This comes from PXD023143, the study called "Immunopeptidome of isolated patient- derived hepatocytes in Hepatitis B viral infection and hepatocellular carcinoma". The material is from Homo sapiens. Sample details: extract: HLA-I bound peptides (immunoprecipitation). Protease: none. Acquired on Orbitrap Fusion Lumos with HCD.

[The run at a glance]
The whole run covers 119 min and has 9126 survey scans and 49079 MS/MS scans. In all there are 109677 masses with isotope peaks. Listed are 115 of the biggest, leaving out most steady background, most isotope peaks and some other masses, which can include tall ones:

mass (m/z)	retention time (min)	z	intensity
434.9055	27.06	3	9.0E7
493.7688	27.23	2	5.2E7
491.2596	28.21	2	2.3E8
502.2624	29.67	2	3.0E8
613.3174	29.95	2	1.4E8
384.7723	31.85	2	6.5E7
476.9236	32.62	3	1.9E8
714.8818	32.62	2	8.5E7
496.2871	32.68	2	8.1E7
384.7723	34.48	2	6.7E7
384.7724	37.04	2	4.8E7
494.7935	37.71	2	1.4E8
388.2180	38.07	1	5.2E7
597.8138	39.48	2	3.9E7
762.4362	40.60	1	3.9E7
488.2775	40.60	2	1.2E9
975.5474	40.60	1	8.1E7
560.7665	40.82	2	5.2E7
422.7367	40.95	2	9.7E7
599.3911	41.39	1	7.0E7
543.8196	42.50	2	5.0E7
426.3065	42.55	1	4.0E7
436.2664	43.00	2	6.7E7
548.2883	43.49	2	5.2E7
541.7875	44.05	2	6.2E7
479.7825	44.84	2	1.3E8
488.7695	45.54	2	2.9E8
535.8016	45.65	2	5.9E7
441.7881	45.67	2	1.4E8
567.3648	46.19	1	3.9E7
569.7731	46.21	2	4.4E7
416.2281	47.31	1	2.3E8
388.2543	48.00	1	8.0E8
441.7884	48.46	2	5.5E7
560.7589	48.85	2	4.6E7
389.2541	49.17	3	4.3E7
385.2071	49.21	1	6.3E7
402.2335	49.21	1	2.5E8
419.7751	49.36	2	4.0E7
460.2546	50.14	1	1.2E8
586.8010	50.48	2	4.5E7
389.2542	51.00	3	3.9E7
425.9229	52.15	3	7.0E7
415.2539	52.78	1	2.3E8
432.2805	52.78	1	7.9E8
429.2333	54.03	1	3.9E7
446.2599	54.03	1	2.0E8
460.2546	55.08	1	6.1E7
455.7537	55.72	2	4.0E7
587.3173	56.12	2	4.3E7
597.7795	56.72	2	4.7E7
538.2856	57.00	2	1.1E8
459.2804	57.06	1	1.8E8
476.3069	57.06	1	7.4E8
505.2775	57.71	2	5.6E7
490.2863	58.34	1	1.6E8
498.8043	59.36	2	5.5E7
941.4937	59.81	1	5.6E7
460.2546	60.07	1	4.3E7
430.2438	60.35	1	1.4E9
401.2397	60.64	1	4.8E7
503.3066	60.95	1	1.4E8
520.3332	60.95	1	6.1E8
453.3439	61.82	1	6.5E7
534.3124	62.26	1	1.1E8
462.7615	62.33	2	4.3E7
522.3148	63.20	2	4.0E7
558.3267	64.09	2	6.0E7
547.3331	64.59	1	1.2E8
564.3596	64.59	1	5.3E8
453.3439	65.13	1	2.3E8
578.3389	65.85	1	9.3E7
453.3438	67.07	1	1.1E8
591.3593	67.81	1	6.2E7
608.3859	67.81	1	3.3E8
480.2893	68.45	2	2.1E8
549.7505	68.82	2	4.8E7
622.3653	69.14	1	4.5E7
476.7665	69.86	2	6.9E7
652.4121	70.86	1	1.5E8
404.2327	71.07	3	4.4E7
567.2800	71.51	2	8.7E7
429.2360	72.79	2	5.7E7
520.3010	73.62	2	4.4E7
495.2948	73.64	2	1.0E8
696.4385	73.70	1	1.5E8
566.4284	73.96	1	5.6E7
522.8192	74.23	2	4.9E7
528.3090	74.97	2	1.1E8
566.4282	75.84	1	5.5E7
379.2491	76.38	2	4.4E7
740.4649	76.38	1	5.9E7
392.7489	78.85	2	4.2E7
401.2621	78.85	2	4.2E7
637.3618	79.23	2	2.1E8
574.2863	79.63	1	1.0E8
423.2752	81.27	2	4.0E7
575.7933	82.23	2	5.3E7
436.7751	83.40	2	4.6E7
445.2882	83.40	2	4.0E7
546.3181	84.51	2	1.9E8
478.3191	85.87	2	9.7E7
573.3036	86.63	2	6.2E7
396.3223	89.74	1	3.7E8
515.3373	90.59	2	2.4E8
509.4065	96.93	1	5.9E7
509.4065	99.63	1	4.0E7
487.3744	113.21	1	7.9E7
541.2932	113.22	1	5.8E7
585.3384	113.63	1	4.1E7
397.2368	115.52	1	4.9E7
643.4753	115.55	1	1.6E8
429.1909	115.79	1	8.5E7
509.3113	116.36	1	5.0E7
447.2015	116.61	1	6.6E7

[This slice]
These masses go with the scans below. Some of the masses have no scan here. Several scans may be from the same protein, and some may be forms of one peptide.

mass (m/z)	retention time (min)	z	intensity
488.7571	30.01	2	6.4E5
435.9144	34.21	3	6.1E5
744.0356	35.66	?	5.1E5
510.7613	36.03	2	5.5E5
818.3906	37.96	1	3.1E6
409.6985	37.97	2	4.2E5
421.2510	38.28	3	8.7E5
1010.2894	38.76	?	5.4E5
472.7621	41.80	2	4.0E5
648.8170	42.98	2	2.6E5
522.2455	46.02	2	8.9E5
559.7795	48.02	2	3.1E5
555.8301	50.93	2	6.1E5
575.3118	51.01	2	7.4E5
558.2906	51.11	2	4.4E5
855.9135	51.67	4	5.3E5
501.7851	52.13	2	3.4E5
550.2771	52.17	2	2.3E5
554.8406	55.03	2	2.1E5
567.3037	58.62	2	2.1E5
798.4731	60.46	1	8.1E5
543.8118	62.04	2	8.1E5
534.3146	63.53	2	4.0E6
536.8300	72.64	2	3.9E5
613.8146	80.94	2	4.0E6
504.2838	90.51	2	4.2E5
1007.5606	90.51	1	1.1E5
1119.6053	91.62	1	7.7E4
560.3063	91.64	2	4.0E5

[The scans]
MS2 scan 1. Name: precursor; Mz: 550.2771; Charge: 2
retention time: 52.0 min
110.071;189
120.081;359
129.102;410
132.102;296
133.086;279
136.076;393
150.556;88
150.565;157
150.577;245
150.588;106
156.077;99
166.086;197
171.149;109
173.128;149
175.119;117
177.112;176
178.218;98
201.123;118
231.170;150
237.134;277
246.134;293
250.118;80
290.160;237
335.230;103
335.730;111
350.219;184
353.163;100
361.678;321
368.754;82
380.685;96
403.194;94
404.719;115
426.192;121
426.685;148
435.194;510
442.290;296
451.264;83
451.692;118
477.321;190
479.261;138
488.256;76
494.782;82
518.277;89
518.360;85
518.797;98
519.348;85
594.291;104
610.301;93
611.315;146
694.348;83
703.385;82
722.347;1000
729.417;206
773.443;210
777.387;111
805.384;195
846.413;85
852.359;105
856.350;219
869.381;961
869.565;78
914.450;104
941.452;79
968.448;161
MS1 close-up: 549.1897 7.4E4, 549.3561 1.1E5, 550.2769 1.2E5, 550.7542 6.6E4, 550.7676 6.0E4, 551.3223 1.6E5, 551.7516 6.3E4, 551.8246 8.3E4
Peptide call: VHLEDQM(ox)VL
Estimated probability: 0.99
Matched peaks:
* 110.071 = H immonium
* 132.102 = y(1)
* 231.170 = y(2)
* 237.134 = b(2)
* 350.219 = b(3)
* 353.163 = b(6)-NH3++
* 361.678 = b(6)++
* 426.192 = b(7)-H2O++
* 426.685 = b(7)-NH3++
* 435.194 = b(7)++
* 451.264 = a(4)
* 479.261 = b(4)
* 488.256 = y(4)-H2O
* 518.277 = precursor-CH4SO++
* 594.291 = b(5)
* 694.348 = a(6)
* 722.347 = b(6)
* 805.384 = b(7)-CH4SO
* 852.359 = b(7)-NH3
* 869.381 = b(7)
* 968.448 = b(8)

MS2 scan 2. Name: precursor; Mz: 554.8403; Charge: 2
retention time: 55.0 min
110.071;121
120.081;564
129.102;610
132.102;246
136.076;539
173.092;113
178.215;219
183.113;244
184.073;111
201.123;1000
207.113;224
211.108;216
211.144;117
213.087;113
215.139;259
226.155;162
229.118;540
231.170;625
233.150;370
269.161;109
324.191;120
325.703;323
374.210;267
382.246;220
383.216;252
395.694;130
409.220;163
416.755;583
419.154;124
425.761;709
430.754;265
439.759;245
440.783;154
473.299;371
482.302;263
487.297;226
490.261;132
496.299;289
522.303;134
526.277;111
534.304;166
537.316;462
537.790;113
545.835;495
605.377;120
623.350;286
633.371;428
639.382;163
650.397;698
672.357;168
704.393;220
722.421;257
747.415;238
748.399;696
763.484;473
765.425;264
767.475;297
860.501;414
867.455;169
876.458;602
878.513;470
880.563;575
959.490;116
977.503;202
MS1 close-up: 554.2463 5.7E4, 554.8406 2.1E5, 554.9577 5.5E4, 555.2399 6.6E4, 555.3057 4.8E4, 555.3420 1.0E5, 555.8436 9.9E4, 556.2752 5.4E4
Peptide call: EVLKTHGLLV
Estimated probability: 0.98
Matched peaks:
* 110.071 = H immonium
* 201.123 = a(2)
* 211.108 = b(2)-H2O
* 229.118 = b(2)
* 231.170 = y(2)
* 324.191 = b(3)-H2O
* 374.210 = b(7)-H2O++
* 383.216 = b(7)++
* 409.220 = internal THGL
* 430.754 = b(8)-H2O++
* 439.759 = b(8)++
* 440.783 = y(8)++
* 487.297 = b(9)-H2O++
* 496.299 = b(9)++
* 545.835 = precursor-H2O++
* 639.382 = y(6)
* 747.415 = b(7)-H2O
* 748.399 = b(7)-NH3
* 765.425 = b(7)
* 767.475 = y(7)
* 860.501 = b(8)-H2O
* 878.513 = b(8)
* 880.563 = y(8)

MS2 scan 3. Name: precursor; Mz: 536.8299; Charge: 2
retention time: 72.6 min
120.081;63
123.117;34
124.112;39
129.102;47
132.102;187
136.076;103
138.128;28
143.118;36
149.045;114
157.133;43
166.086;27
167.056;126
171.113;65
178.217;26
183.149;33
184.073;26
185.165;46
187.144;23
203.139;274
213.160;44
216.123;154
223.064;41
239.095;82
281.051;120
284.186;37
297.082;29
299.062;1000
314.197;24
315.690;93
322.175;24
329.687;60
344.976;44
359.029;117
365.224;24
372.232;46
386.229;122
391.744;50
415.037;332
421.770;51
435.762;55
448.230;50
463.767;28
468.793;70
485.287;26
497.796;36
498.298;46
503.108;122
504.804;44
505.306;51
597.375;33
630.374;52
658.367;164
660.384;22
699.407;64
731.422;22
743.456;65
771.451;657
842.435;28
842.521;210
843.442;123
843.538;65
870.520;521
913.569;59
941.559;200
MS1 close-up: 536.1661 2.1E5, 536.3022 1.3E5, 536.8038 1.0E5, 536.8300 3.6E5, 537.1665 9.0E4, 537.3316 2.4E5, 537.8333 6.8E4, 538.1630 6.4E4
Peptide call: YRQPILVAL
Estimated probability: 0.99
Matched peaks:
* 132.102 = y(1)
* 136.076 = Y immonium
* 203.139 = y(2)
* 329.687 = b(5)++
* 386.229 = b(6)++
* 435.762 = b(7)++
* 448.230 = b(3)
* 630.374 = a(5)
* 658.367 = b(5)
* 743.456 = a(6)
* 771.451 = b(6)
* 842.521 = a(7)
* 870.520 = b(7)
* 941.559 = b(8)

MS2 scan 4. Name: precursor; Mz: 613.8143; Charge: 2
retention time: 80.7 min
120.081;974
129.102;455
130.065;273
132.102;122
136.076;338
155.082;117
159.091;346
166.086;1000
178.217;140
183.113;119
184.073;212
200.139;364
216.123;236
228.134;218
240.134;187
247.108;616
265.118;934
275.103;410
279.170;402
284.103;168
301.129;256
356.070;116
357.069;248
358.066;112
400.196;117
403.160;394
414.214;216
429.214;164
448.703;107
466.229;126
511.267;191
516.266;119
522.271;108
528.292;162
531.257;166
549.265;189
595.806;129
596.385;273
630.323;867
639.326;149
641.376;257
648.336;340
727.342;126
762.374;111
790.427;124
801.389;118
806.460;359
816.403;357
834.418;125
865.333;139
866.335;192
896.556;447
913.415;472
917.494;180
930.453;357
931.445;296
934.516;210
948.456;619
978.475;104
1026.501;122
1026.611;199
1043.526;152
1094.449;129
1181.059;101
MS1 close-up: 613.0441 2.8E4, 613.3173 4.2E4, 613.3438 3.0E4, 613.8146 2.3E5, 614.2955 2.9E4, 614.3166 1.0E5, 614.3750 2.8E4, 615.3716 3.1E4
Peptide call: EYQKVWNLF
Estimated probability: 0.99
Matched peaks:
* 120.081 = F immonium
* 136.076 = Y immonium
* 159.091 = W immonium
* 166.086 = y(1)
* 200.139 = internal NL-CO
* 228.134 = internal NL
* 265.118 = a(2)
* 275.103 = b(2)-H2O
* 279.170 = y(2)
* 301.129 = internal WN
* 400.196 = internal VWN
* 403.160 = b(3)-H2O
* 414.214 = internal WNL
* 522.271 = b(8)-H2O++
* 528.292 = internal KVWN
* 531.257 = b(4)-H2O
* 549.265 = b(4)
* 630.323 = b(5)-H2O
* 648.336 = b(5)
* 806.460 = y(6)
* 816.403 = b(6)-H2O
* 834.418 = b(6)
* 917.494 = y(7)-NH3
* 930.453 = b(7)-H2O
* 934.516 = y(7)
* 948.456 = b(7)
* 1043.526 = b(8)-H2O

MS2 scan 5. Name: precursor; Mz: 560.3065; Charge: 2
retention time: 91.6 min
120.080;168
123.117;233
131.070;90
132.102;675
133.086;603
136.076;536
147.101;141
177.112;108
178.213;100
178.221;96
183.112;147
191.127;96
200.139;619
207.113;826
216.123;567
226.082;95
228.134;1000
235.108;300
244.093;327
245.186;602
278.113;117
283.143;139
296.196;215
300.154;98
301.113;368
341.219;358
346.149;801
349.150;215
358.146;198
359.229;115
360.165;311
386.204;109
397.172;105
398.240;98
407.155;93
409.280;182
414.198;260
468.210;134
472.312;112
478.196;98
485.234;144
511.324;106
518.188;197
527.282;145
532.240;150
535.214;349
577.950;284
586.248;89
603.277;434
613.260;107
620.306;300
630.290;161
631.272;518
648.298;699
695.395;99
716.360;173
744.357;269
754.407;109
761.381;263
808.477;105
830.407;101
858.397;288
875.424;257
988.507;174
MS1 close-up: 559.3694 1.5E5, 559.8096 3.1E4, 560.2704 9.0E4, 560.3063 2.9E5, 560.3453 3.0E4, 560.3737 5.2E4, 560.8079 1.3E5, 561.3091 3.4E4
Peptide call: AYNEGIINLL
Estimated probability: 0.99
Matched peaks:
* 132.102 = y(1)
* 136.076 = Y immonium
* 207.113 = a(2)
* 235.108 = b(2)
* 245.186 = y(2)
* 300.154 = internal EGI
* 301.113 = internal NEG
* 341.219 = y(3)-H2O
* 349.150 = b(3)
* 359.229 = y(3)
* 398.240 = internal GIIN
* 407.155 = internal YNE
* 414.198 = internal NEGI
* 472.312 = y(4)
* 478.196 = b(4)
* 518.188 = b(5)-NH3
* 535.214 = b(5)
* 620.306 = a(6)
* 630.290 = b(6)-H2O
* 631.272 = b(6)-NH3
* 648.298 = b(6)
* 744.357 = b(7)-NH3
* 761.381 = b(7)
* 858.397 = b(8)-NH3
* 875.424 = b(8)
* 988.507 = b(9)

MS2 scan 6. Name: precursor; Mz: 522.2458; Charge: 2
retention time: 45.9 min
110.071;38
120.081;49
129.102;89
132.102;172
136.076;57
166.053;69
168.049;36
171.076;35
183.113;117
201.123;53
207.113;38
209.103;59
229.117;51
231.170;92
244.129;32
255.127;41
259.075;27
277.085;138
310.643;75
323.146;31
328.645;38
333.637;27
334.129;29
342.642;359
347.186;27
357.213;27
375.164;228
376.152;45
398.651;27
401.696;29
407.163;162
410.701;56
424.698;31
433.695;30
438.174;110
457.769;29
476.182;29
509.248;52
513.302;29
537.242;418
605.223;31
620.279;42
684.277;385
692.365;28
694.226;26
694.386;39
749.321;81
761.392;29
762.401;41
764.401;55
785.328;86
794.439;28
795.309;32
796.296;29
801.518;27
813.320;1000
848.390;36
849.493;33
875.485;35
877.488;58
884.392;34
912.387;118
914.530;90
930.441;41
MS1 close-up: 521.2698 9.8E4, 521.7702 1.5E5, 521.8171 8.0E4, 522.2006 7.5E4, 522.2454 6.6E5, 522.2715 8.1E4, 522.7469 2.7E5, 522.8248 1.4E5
Peptide call: AHNDVM(ox)EVL
Estimated probability: 0.99
Matched peaks:
* 110.071 = H immonium
* 132.102 = y(1)
* 201.123 = internal EV-CO
* 209.103 = b(2)
* 229.117 = internal EV
* 231.170 = y(2)
* 259.075 = internal M(ox)E-H2O
* 277.085 = internal M(ox)E
* 323.146 = b(3)
* 333.637 = b(6)-H2O++
* 334.129 = b(6)-NH3++
* 342.642 = b(6)++
* 376.152 = internal VM(ox)E
* 398.651 = b(7)-NH3++
* 407.163 = b(7)++
* 438.174 = b(4)
* 476.182 = internal NDVM(ox)
* 509.248 = a(5)
* 537.242 = b(5)
* 620.279 = b(6)-CH4SO
* 684.277 = b(6)
* 749.321 = b(7)-CH4SO
* 785.328 = a(7)
* 795.309 = b(7)-H2O
* 796.296 = b(7)-NH3
* 813.320 = b(7)
* 848.390 = b(8)-CH4SO
* 884.392 = a(8)
* 912.387 = b(8)

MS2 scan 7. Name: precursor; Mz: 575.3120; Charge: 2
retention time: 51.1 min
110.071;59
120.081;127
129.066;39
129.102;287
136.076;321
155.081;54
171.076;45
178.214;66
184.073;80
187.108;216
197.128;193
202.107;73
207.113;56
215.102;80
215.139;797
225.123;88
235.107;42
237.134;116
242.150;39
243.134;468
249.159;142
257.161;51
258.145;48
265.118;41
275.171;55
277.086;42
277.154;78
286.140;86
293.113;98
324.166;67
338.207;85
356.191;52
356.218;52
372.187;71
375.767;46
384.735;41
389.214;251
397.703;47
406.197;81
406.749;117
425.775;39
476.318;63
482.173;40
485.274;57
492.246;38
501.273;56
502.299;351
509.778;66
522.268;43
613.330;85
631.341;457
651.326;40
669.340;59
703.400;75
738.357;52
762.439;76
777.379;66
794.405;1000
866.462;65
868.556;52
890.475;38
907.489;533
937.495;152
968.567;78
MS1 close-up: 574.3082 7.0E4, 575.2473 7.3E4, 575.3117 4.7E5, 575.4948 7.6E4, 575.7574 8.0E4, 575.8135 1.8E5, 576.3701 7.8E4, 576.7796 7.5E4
Peptide call: EIIYEINQK
Estimated probability: 0.99
Matched peaks:
* 129.102 = y(1)-H2O
* 136.076 = Y immonium
* 215.139 = a(2)
* 225.123 = b(2)-H2O
* 243.134 = b(2)
* 249.159 = internal IY-CO
* 257.161 = y(2)-H2O
* 258.145 = y(2)-NH3
* 265.118 = internal YE-CO
* 275.171 = y(2)
* 277.154 = internal IY
* 293.113 = internal YE
* 338.207 = b(3)-H2O
* 356.191 = internal INQ
* 356.218 = b(3)
* 372.187 = y(3)-NH3
* 389.214 = y(3)
* 397.703 = y(6)++
* 406.197 = internal IYE
* 485.274 = y(4)-NH3
* 501.273 = b(4)-H2O
* 502.299 = y(4)
* 613.330 = y(5)-H2O
* 631.341 = y(5)
* 777.379 = y(6)-NH3
* 794.405 = y(6)
* 907.489 = y(7)

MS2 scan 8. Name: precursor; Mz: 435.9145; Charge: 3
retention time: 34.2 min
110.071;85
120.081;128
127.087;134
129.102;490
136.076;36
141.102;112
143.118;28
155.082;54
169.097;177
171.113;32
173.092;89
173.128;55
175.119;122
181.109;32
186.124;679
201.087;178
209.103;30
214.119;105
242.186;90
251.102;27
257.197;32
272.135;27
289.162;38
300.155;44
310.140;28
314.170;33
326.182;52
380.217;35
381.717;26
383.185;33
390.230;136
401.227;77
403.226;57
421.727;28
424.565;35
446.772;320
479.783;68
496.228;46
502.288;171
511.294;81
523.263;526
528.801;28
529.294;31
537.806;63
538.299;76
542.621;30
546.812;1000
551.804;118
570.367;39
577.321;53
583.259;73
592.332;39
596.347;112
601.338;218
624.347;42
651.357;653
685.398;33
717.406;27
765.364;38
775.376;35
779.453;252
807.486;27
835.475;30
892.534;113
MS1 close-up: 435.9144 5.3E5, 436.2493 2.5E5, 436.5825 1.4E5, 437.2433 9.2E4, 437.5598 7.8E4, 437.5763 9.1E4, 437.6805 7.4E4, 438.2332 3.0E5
Peptide call: NVAELKKSFNR
Estimated probability: 0.99
Matched peaks:
* 120.081 = F immonium
* 143.118 = internal VA-CO
* 171.113 = internal VA
* 173.092 = internal AE-CO
* 175.119 = y(1)
* 186.124 = a(2)
* 201.087 = internal AE
* 214.119 = b(2)
* 242.186 = internal LK
* 257.197 = internal KK
* 272.135 = y(2)-NH3
* 289.162 = y(2)
* 300.155 = internal VAE
* 314.170 = internal AEL
* 326.182 = y(5)++
* 381.717 = y(6)-NH3++
* 390.230 = y(6)++
* 446.772 = y(7)++
* 502.288 = y(8)-H2O++
* 511.294 = y(8)++
* 523.263 = y(4)
* 537.806 = y(9)-H2O++
* 538.299 = y(9)-NH3++
* 546.812 = y(9)++
* 596.347 = y(10)++
* 651.357 = y(5)
* 779.453 = y(6)
* 892.534 = y(7)

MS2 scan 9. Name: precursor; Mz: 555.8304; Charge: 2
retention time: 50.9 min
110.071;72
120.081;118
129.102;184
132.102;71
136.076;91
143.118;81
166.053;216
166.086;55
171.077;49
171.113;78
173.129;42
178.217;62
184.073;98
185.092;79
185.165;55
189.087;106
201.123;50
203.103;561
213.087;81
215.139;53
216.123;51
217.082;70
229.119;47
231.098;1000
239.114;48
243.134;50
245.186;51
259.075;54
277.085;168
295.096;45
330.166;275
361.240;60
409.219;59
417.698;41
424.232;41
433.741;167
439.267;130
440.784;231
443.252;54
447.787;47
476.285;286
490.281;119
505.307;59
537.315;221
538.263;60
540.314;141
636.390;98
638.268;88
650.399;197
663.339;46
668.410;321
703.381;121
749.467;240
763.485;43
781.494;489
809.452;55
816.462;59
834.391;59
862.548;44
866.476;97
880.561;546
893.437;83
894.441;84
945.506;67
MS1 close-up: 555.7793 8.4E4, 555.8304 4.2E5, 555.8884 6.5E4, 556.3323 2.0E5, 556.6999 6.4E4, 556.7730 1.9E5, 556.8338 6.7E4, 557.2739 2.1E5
Peptide call: TEVLKTHGLL
Estimated probability: 0.99
Matched peaks:
* 110.071 = H immonium
* 132.102 = y(1)
* 143.118 = internal GL-CO
* 171.113 = internal GL
* 201.123 = internal EV-CO
* 203.103 = a(2)
* 213.087 = b(2)-H2O
* 229.119 = internal EV
* 231.098 = b(2)
* 239.114 = internal TH
* 245.186 = y(2)
* 330.166 = b(3)
* 409.219 = internal THGL
* 424.232 = internal KTHG
* 433.741 = b(8)++
* 439.267 = y(4)
* 440.784 = y(8)++
* 443.252 = b(4)
* 490.281 = b(9)++
* 505.307 = y(9)++
* 540.314 = y(5)
* 650.399 = y(6)-H2O
* 668.410 = y(6)
* 763.485 = y(7)-H2O
* 781.494 = y(7)
* 809.452 = b(7)
* 862.548 = y(8)-H2O
* 866.476 = b(8)
* 880.561 = y(8)

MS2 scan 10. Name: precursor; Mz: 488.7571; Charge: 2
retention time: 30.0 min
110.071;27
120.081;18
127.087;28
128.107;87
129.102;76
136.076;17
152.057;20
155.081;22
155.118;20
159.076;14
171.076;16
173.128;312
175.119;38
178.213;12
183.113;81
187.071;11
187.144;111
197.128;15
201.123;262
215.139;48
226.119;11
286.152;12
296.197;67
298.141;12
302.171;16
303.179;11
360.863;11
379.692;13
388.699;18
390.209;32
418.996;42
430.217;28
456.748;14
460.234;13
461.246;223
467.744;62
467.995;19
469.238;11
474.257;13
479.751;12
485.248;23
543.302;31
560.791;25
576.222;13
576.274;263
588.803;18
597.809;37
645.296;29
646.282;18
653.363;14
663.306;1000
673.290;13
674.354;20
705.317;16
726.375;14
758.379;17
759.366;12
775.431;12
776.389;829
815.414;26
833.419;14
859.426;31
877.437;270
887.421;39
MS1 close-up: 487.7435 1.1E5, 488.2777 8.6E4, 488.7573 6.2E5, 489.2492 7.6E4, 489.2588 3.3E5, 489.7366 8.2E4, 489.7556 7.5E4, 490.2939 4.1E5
Peptide call: VTISDASQR
Estimated probability: 0.99
Matched peaks:
* 159.076 = internal AS
* 173.128 = a(2)
* 175.119 = y(1)
* 183.113 = b(2)-H2O
* 187.071 = internal DA
* 187.144 = internal TI-CO
* 197.128 = internal TI-H2O
* 201.123 = b(2)
* 215.139 = internal TI
* 286.152 = y(2)-NH3
* 296.197 = b(3)-H2O
* 302.171 = internal TIS
* 303.179 = y(2)
* 379.692 = y(7)-H2O++
* 388.699 = y(7)++
* 390.209 = y(3)
* 430.217 = y(8)-H2O++
* 461.246 = y(4)
* 479.751 = precursor-H2O++
* 576.274 = y(5)
* 645.296 = y(6)-H2O
* 646.282 = y(6)-NH3
* 663.306 = y(6)
* 758.379 = y(7)-H2O
* 759.366 = y(7)-NH3
* 776.389 = y(7)
* 859.426 = y(8)-H2O
* 877.437 = y(8)

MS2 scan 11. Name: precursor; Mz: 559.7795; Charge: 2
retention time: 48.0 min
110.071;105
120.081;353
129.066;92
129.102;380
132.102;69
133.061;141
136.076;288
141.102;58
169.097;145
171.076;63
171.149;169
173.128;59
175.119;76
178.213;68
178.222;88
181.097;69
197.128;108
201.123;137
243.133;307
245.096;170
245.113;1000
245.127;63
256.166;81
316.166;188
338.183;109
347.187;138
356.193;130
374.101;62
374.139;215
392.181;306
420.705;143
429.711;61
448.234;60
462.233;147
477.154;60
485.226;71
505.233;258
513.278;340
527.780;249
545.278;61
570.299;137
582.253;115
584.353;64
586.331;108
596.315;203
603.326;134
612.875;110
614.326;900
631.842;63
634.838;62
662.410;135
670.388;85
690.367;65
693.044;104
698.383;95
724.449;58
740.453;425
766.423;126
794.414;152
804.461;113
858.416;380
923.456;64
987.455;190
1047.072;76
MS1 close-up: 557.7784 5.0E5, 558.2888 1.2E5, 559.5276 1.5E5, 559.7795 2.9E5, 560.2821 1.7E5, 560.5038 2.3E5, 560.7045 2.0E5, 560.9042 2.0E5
Peptide call: NRLETPM(ox)EL
Estimated probability: 0.99
Matched peaks:
* 132.102 = y(1)
* 243.133 = y(2)-H2O
* 347.187 = b(6)-H2O++
* 356.193 = b(6)++
* 374.139 = internal PM(ox)E
* 420.705 = b(7)-H2O++
* 429.711 = b(7)++
* 485.226 = b(8)-H2O++
* 505.233 = y(4)
* 513.278 = b(4)
* 527.780 = precursor-CH4SO++
* 586.331 = a(5)
* 596.315 = b(5)-H2O
* 614.326 = b(5)
* 794.414 = b(7)-CH4SO
* 858.416 = b(7)
* 923.456 = b(8)-CH4SO
* 987.455 = b(8)

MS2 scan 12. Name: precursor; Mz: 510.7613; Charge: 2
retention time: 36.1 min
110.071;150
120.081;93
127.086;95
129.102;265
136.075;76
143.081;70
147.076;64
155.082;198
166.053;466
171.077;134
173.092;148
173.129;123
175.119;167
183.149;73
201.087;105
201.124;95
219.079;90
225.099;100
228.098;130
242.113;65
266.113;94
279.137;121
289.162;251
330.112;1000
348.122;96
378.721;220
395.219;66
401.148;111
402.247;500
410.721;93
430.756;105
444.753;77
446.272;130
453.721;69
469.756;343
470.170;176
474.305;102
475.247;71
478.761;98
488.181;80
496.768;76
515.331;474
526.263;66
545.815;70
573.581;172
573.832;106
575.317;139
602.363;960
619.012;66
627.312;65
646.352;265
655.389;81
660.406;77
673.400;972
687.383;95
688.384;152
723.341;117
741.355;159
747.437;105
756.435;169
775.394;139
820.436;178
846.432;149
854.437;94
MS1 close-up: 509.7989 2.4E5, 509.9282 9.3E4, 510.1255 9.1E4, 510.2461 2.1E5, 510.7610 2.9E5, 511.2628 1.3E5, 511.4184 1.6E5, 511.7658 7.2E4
Peptide call: EAM(ox)ASIINR
Estimated probability: 0.99
Matched peaks:
* 173.092 = a(2)
* 173.129 = internal SI-CO
* 175.119 = y(1)
* 201.087 = b(2)
* 201.124 = internal SI
* 219.079 = internal AM(ox)
* 289.162 = y(2)
* 330.112 = b(3)-H2O
* 348.122 = b(3)
* 378.721 = y(7)-CH4SO++
* 401.148 = b(4)-H2O
* 402.247 = y(3)
* 410.721 = y(7)++
* 478.761 = precursor-CH4SO++
* 488.181 = b(5)-H2O
* 515.331 = y(4)
* 602.363 = y(5)
* 655.389 = y(6)-H2O
* 673.400 = y(6)
* 756.435 = y(7)-CH4SO
* 820.436 = y(7)
Probably co-isolated: SHSLTTNIM(ox), 2+, precursor 510.25. Ions: y(1) 166.053, b(2) 225.099, y(2) 279.137, b(5) 526.263, b(6) 627.312, b(7) 741.355, b(8) 854.437

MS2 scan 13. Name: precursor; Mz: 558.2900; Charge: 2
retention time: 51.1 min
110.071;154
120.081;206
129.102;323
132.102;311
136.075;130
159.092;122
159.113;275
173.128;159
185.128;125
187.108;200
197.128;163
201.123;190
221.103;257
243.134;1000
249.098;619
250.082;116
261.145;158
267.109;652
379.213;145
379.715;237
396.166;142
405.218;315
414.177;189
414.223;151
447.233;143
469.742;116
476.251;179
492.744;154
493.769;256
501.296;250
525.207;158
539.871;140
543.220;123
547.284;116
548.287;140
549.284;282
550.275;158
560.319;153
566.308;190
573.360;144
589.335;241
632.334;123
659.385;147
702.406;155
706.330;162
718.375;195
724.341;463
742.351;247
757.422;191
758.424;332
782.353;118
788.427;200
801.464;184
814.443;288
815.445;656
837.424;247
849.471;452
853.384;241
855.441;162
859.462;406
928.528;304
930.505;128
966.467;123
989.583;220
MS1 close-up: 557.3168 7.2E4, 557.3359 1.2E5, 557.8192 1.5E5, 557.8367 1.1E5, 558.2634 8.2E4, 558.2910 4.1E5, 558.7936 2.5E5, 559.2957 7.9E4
Peptide call: EHFEKAIEL
Estimated probability: 0.99
Matched peaks:
* 110.071 = H immonium
* 120.081 = F immonium
* 132.102 = y(1)
* 185.128 = internal AI
* 243.134 = y(2)-H2O
* 249.098 = b(2)-H2O
* 261.145 = y(2)
* 267.109 = b(2)
* 396.166 = b(3)-H2O
* 414.177 = b(3)
* 476.251 = internal FEKA
* 492.744 = b(8)++
* 493.769 = y(8)++
* 525.207 = b(4)-H2O
* 543.220 = b(4)
* 549.284 = precursor-H2O++
* 573.360 = y(5)
* 702.406 = y(6)
* 724.341 = b(6)-H2O
* 742.351 = b(6)
* 837.424 = b(7)-H2O
* 849.471 = y(7)
* 855.441 = b(7)
* 966.467 = b(8)-H2O

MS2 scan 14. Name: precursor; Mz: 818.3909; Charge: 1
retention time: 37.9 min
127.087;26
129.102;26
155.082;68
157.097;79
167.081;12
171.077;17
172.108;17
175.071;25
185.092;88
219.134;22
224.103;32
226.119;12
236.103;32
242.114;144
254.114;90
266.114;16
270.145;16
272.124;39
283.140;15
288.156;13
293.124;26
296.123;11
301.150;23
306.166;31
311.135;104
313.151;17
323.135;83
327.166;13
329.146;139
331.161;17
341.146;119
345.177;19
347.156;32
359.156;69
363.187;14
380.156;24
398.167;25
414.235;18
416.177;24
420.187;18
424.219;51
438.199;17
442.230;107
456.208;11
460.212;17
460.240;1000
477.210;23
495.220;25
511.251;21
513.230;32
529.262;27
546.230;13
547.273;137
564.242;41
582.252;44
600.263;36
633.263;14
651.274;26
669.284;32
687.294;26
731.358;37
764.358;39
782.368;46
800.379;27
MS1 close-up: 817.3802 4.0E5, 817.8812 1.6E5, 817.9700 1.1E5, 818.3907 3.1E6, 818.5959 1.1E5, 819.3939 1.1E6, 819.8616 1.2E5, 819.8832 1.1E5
Peptide call: SPSSPGSSL
Estimated probability: 0.95
Runners-up: SSPSPGSSL, probability 0.05
More than one sequence is compatible with the scan.
Matched peaks (top candidate):
* 127.087 = internal PG-CO
* 155.082 = internal PG
* 157.097 = a(2)
* 175.071 = internal SS
* 185.092 = b(2)
* 219.134 = y(2)
* 224.103 = internal SPG-H2O
* 242.114 = internal SPG
* 272.124 = b(3)
* 288.156 = y(3)-H2O
* 306.166 = y(3)
* 329.146 = internal SSPG
* 331.161 = a(4)
* 341.146 = b(4)-H2O
* 345.177 = y(4)-H2O
* 359.156 = b(4)
* 363.187 = y(4)
* 438.199 = b(5)-H2O
* 442.230 = y(5)-H2O
* 456.208 = b(5)
* 460.240 = y(5)
* 495.220 = b(6)-H2O
* 513.230 = b(6)
* 529.262 = y(6)-H2O
* 547.273 = y(6)
* 582.252 = b(7)-H2O
* 600.263 = b(7)
* 669.284 = b(8)-H2O
* 687.294 = b(8)
* 731.358 = y(8)
* 800.379 = precursor-H2O

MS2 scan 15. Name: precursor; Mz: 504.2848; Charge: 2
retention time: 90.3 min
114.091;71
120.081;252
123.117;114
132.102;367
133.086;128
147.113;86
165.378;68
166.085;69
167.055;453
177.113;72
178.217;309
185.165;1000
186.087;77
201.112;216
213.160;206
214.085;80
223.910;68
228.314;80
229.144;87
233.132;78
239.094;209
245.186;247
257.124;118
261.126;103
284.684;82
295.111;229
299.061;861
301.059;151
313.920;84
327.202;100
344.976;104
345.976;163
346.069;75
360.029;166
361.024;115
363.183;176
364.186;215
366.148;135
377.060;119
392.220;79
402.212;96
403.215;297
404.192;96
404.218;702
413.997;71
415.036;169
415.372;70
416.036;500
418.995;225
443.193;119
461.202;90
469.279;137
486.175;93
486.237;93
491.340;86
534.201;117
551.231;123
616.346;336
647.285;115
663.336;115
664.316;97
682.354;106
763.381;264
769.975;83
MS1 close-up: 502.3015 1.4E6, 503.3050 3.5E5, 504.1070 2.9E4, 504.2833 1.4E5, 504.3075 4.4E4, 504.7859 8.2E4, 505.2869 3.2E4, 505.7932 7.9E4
Peptide call: VINAAFM(ox)LL
Estimated probability: 0.99
Matched peaks:
* 114.091 = y(1)-H2O
* 120.081 = F immonium
* 132.102 = y(1)
* 185.165 = a(2)
* 213.160 = b(2)
* 245.186 = y(2)
* 257.124 = internal NAA
* 327.202 = b(3)
* 366.148 = internal AFM(ox)
* 392.220 = y(3)
* 404.192 = internal NAAF
* 469.279 = b(5)
* 616.346 = b(6)
* 763.381 = b(7)

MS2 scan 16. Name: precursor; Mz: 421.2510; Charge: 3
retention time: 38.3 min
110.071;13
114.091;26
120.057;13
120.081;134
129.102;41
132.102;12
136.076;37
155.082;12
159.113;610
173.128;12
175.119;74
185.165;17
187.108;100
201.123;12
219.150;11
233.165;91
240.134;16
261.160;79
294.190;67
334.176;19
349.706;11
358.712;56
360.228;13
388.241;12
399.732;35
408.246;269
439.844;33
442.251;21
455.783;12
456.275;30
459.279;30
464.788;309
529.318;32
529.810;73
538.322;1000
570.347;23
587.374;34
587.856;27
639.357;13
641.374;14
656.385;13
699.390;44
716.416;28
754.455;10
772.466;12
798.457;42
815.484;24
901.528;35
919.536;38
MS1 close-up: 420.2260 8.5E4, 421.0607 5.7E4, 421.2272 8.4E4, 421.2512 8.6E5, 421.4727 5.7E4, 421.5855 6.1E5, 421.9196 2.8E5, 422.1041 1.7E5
Peptide call: SVFLVEKAGRR
Estimated probability: 0.99
Matched peaks:
* 120.081 = F immonium
* 159.113 = a(2)
* 175.119 = y(1)
* 187.108 = b(2)
* 233.165 = internal FL-CO
* 261.160 = internal FL
* 294.190 = y(5)++
* 334.176 = b(3)
* 349.706 = y(6)-H2O++
* 358.712 = y(6)++
* 360.228 = internal VFL
* 388.241 = y(3)
* 399.732 = y(7)-NH3++
* 408.246 = y(7)++
* 442.251 = y(4)-NH3
* 455.783 = y(8)-H2O++
* 456.275 = y(8)-NH3++
* 459.279 = y(4)
* 464.788 = y(8)++
* 529.318 = y(9)-H2O++
* 529.810 = y(9)-NH3++
* 538.322 = y(9)++
* 570.347 = y(5)-NH3
* 587.374 = y(5)
* 587.856 = y(10)++
* 699.390 = y(6)-NH3
* 716.416 = y(6)
* 798.457 = y(7)-NH3
* 815.484 = y(7)

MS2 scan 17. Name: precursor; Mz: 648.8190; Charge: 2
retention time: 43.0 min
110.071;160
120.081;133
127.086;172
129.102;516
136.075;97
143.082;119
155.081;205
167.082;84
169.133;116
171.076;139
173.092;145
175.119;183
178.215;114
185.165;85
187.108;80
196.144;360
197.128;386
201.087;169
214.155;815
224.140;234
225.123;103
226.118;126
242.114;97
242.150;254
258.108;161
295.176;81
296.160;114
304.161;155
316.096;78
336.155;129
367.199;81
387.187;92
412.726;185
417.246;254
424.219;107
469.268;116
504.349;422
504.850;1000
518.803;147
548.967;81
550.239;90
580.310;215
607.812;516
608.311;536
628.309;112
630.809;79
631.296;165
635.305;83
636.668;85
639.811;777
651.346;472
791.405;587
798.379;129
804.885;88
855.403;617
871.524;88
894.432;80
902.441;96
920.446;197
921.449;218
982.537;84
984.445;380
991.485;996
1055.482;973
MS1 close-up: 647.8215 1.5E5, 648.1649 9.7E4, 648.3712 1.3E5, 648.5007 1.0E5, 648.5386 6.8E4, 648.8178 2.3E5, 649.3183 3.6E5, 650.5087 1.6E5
Peptide call: QIAEGM(ox)AYIER
Estimated probability: 0.99
Matched peaks:
* 136.075 = Y immonium
* 175.119 = y(1)
* 214.155 = a(2)
* 224.140 = b(2)-H2O
* 225.123 = b(2)-NH3
* 242.150 = b(2)
* 258.108 = internal AEG
* 295.176 = b(3)-H2O
* 296.160 = b(3)-NH3
* 304.161 = y(2)
* 417.246 = y(3)
* 424.219 = b(4)-H2O
* 580.310 = y(4)
* 639.811 = precursor-H2O++
* 651.346 = y(5)
* 791.405 = y(7)-CH4SO
* 798.379 = y(6)
* 855.403 = y(7)
* 920.446 = y(8)-CH4SO
* 921.449 = y(8)-CH4SO 13C
* 984.445 = y(8)
* 991.485 = y(9)-CH4SO
* 1055.482 = y(9)

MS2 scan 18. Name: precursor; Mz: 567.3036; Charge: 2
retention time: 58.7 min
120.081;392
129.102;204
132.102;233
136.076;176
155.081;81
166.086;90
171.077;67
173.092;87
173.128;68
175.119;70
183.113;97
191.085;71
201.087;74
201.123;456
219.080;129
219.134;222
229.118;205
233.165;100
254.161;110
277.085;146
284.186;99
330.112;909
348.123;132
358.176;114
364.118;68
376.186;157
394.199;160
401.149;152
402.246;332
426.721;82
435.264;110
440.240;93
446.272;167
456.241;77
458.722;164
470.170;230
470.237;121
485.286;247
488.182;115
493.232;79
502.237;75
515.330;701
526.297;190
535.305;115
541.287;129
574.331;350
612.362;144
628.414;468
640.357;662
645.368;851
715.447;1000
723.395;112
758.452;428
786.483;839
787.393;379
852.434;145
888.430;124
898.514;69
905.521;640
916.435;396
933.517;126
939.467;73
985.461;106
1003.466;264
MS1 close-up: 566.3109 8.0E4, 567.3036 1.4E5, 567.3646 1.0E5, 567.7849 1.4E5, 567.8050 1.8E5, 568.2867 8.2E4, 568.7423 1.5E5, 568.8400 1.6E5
Relative to scan 12, the neutral mass is about 113.08 Da heavier. Shared peaks include scan 12's b(2) and b(3). Shifted by that mass: that scan's y(2) to 402.246 (y(3) here), y(3) to 515.330 (y(4) here), y(4) to 628.414 (y(5) here), y(5) to 715.447 (y(6) here), y(6) to 786.483 (y(7) here).
Peptide call: EAM(ox)ASIINRL
Estimated probability: 0.99
Matched peaks:
* 132.102 = y(1)
* 173.092 = a(2)
* 201.087 = b(2)
* 330.112 = b(3)-H2O
* 348.123 = b(3)
* 401.149 = b(4)-H2O
* 402.246 = y(3)
* 488.182 = b(5)-H2O
* 515.330 = y(4)
* 535.305 = precursor-CH4SO++
* 628.414 = y(5)
* 715.447 = y(6)
* 786.483 = y(7)
* 933.517 = y(8)
Probably co-isolated: RPWTVM(ox)ESL, 2+, precursor 567.78. Ions: y(2) 219.134, b(2) 254.161, b(3) 440.240, b(4) 541.287, b(5) 640.357, b(6) 787.393, b(7) 916.435, b(8) 1003.466

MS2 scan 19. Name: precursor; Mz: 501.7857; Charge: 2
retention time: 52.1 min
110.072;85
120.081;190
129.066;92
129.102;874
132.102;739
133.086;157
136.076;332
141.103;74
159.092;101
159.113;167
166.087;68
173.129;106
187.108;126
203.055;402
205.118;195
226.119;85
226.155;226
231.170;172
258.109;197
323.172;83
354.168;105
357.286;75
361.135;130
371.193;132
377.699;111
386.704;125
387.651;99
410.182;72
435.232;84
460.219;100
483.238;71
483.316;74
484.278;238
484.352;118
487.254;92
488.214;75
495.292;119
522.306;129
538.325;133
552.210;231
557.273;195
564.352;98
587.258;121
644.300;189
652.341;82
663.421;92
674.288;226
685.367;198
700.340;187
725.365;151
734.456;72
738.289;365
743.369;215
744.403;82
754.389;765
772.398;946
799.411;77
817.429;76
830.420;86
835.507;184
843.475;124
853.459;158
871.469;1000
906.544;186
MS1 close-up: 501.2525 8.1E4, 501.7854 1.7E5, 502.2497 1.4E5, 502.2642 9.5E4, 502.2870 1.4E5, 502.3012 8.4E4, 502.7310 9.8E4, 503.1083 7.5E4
Peptide call: KPPQAYSVL
Estimated probability: 0.99
Matched peaks:
* 132.102 = y(1)
* 136.076 = Y immonium
* 226.155 = b(2)
* 231.170 = y(2)
* 323.172 = internal PPQ
* 377.699 = b(7)-H2O++
* 386.704 = b(7)++
* 460.219 = internal PQAY
* 522.306 = b(5)
* 557.273 = internal PPQAY
* 644.300 = internal PPQAYS
* 685.367 = b(6)
* 744.403 = a(7)
* 754.389 = b(7)-H2O
* 772.398 = b(7)
* 843.475 = a(8)
* 853.459 = b(8)-H2O
* 871.469 = b(8)

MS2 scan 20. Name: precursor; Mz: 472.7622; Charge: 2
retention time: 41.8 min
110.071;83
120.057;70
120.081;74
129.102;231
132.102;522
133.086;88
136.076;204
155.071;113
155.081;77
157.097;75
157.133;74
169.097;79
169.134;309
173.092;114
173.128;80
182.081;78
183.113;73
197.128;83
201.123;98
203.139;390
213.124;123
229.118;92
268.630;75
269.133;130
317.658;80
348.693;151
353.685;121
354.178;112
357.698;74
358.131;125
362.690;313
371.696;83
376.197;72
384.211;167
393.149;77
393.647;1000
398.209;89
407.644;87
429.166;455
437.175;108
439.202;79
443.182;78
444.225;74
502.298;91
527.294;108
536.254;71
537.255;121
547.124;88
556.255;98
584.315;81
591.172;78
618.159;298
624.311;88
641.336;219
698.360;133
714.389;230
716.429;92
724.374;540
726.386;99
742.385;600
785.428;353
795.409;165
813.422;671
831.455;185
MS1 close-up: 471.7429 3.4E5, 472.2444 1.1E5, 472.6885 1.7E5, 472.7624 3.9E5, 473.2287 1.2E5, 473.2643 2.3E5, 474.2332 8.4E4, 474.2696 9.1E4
Peptide call: QRELGGTAL
Estimated probability: 0.99
Matched peaks:
* 132.102 = y(1)
* 203.139 = y(2)
* 362.690 = b(7)-H2O++
* 371.696 = b(7)++
* 398.209 = b(8)-H2O++
* 527.294 = b(4)
* 584.315 = b(5)
* 624.311 = b(6)-NH3
* 641.336 = b(6)
* 714.389 = a(7)
* 724.374 = b(7)-H2O
* 742.385 = b(7)
* 785.428 = a(8)
* 795.409 = b(8)-H2O
* 813.422 = b(8)

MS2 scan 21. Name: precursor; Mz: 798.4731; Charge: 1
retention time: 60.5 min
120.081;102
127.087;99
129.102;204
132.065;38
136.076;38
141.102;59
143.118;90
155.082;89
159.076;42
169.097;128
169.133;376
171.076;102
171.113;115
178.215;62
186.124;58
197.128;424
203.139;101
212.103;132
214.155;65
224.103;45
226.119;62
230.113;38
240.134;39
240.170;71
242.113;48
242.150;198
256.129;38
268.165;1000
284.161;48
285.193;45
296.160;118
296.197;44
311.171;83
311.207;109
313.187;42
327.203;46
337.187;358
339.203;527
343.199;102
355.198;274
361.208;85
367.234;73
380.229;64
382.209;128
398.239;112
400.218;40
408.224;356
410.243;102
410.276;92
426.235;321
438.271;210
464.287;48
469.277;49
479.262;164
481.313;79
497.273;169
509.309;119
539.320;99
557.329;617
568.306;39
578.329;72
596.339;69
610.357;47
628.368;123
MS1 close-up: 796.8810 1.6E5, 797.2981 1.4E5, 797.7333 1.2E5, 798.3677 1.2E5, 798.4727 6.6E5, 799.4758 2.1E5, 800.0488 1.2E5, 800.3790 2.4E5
Peptide call: AVAPVASAL
Estimated probability: 0.75
Runners-up: AVAAPSVLA, probability 0.25
More than one sequence is compatible with the scan.
Matched peaks (top candidate):
* 143.118 = a(2)
* 171.113 = b(2)
* 203.139 = y(2)
* 212.103 = internal ASA-H2O
* 214.155 = a(3)
* 230.113 = internal ASA
* 242.150 = b(3)
* 268.165 = internal VAP
* 311.207 = a(4)
* 339.203 = b(4)
* 343.199 = y(4)-H2O
* 355.198 = internal PVAS
* 361.208 = y(4)
* 367.234 = internal VAPV
* 410.276 = a(5)
* 426.235 = internal PVASA
* 438.271 = b(5)
* 481.313 = a(6)
* 509.309 = b(6)
* 539.320 = y(6)-H2O
* 557.329 = y(6)
* 578.329 = b(7)-H2O
* 596.339 = b(7)
* 610.357 = y(7)-H2O
* 628.368 = y(7)

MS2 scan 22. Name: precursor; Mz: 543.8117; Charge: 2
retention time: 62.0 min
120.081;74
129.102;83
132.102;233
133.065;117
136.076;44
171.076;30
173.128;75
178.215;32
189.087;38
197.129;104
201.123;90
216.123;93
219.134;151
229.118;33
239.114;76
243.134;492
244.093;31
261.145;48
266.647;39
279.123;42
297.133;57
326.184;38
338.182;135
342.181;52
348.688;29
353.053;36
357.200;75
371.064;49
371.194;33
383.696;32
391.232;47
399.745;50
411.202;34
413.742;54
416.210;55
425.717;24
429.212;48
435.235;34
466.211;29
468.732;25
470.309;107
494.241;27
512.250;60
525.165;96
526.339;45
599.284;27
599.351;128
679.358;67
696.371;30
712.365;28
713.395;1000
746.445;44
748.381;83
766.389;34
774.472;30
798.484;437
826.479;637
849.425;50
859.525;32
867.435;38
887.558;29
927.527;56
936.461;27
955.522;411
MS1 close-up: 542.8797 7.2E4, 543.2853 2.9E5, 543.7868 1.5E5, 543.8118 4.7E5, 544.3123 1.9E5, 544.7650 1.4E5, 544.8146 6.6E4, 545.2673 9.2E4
Peptide call: TRIVENIEL
Estimated probability: 0.99
Matched peaks:
* 132.102 = y(1)
* 201.123 = internal VE-CO
* 229.118 = internal VE
* 243.134 = y(2)-H2O
* 244.093 = internal EN
* 261.145 = y(2)
* 348.688 = b(6)-NH3++
* 357.200 = b(6)++
* 413.742 = b(7)++
* 470.309 = b(4)
* 599.351 = b(5)
* 696.371 = b(6)-NH3
* 713.395 = b(6)
* 798.484 = a(7)
* 826.479 = b(7)
* 927.527 = a(8)
* 955.522 = b(8)

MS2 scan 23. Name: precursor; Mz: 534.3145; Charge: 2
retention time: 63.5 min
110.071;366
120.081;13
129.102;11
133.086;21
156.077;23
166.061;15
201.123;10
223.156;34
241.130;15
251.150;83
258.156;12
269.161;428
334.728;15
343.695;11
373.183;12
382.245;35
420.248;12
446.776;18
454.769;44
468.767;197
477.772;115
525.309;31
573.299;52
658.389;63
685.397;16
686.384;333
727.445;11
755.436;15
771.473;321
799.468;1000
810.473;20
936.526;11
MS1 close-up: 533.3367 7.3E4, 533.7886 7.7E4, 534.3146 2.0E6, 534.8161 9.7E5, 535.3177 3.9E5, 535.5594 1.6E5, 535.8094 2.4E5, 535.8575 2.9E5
Peptide call: TRDSLLIHL
Estimated probability: 0.99
Matched peaks:
* 110.071 = H immonium
* 201.123 = internal SL
* 241.130 = b(2)-NH3
* 251.150 = y(2)-H2O
* 258.156 = b(2)
* 269.161 = y(2)
* 343.695 = b(6)++
* 373.183 = b(3)
* 382.245 = y(3)
* 468.767 = b(8)++
* 525.309 = precursor-H2O++
* 573.299 = b(5)
* 658.389 = a(6)
* 686.384 = b(6)
* 771.473 = a(7)
* 799.468 = b(7)
* 810.473 = y(7)
* 936.526 = b(8)

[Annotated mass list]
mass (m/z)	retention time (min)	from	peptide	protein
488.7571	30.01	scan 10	VTISDASQR	EPB41L2
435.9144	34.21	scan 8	NVAELKKSFNR	PYGL
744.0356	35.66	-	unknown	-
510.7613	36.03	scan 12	EAM(ox)ASIINR	DOCK7
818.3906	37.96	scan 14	SPSSPGSSL	TNKS
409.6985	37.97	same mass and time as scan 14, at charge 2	SPSSPGSSL	TNKS
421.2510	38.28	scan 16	SVFLVEKAGRR	SLC2A2
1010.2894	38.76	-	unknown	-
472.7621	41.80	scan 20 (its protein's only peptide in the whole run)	QRELGGTAL	ZNF335 (rests on one peptide)
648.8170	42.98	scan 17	QIAEGM(ox)AYIER	LYN (or a close relative)
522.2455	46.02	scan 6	AHNDVM(ox)EVL	TNKS
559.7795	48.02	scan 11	NRLETPM(ox)EL	VPS13D
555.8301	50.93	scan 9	TEVLKTHGLL	RPL13A
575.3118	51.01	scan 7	EIIYEINQK	PYGL
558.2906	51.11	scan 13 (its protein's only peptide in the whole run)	EHFEKAIEL	RMDN1 (rests on one peptide)
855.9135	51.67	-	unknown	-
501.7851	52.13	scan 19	KPPQAYSVL	DOCK7
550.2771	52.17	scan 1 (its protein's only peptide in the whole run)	VHLEDQM(ox)VL	CCS (rests on one peptide)
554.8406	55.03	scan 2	EVLKTHGLLV	RPL13A
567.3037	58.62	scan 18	EAM(ox)ASIINRL	DOCK7
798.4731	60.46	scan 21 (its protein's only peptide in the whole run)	AVAPVASAL (uncertain)	MAZ, if the peptide is right (rests on one peptide)
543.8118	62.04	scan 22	TRIVENIEL	VPS13D
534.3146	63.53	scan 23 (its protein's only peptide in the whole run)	TRDSLLIHL	MRO (rests on one peptide)
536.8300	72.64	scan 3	YRQPILVAL	SLC2A2
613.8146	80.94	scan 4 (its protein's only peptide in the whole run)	EYQKVWNLF	PARP12 (rests on one peptide)
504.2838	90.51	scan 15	VINAAFM(ox)LL	PICALM (or a close relative)
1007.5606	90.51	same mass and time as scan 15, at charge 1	VINAAFM(ox)LL	PICALM (or a close relative)
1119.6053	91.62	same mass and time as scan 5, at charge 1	AYNEGIINLL	PICALM
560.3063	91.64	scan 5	AYNEGIINLL	PICALM

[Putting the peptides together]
- Scans 2 and 9: 2 peptides of Large ribosomal subunit protein uL13 (RPL13A, P40429). These scans cover residues 193-203 of its 203 residues.
- Scans 3 and 16: 2 peptides of Solute carrier family 2, facilitated glucose transporter member 2 (SLC2A2, P11168). These scans cover residues 300-308 and 356-366 of its 524 residues.
- Scans 5 and 15: 2 peptides of Phosphatidylinositol-binding clathrin assembly protein (PICALM, Q13492). These scans cover residues 192-200 and 210-219 of its 652 residues. 1 of the peptides could also come from a close relative.
- Scans 6 and 14: 2 peptides of Poly [ADP-ribose] polymerase tankyrase-1 (TNKS, O95271). These scans cover residues 142-150 and 569-577 of its 1327 residues.
- Scans 7 and 8: 2 peptides of Glycogen phosphorylase, liver form (PYGL, P06737). These scans cover residues 24-34 and 402-410 of its 847 residues.
- Scans 11 and 22: 2 peptides of Intermembrane lipid transfer protein VPS13D (VPS13D, Q5THJ4). These scans cover residues 142-150 and 3056-3064 of its 4388 residues.
- Scans 12, 18 and 19: 3 peptides of Dedicator of cytokinesis protein 7 (DOCK7, Q96N67). These scans cover residues 693-701 and 819-828 of its 2140 residues.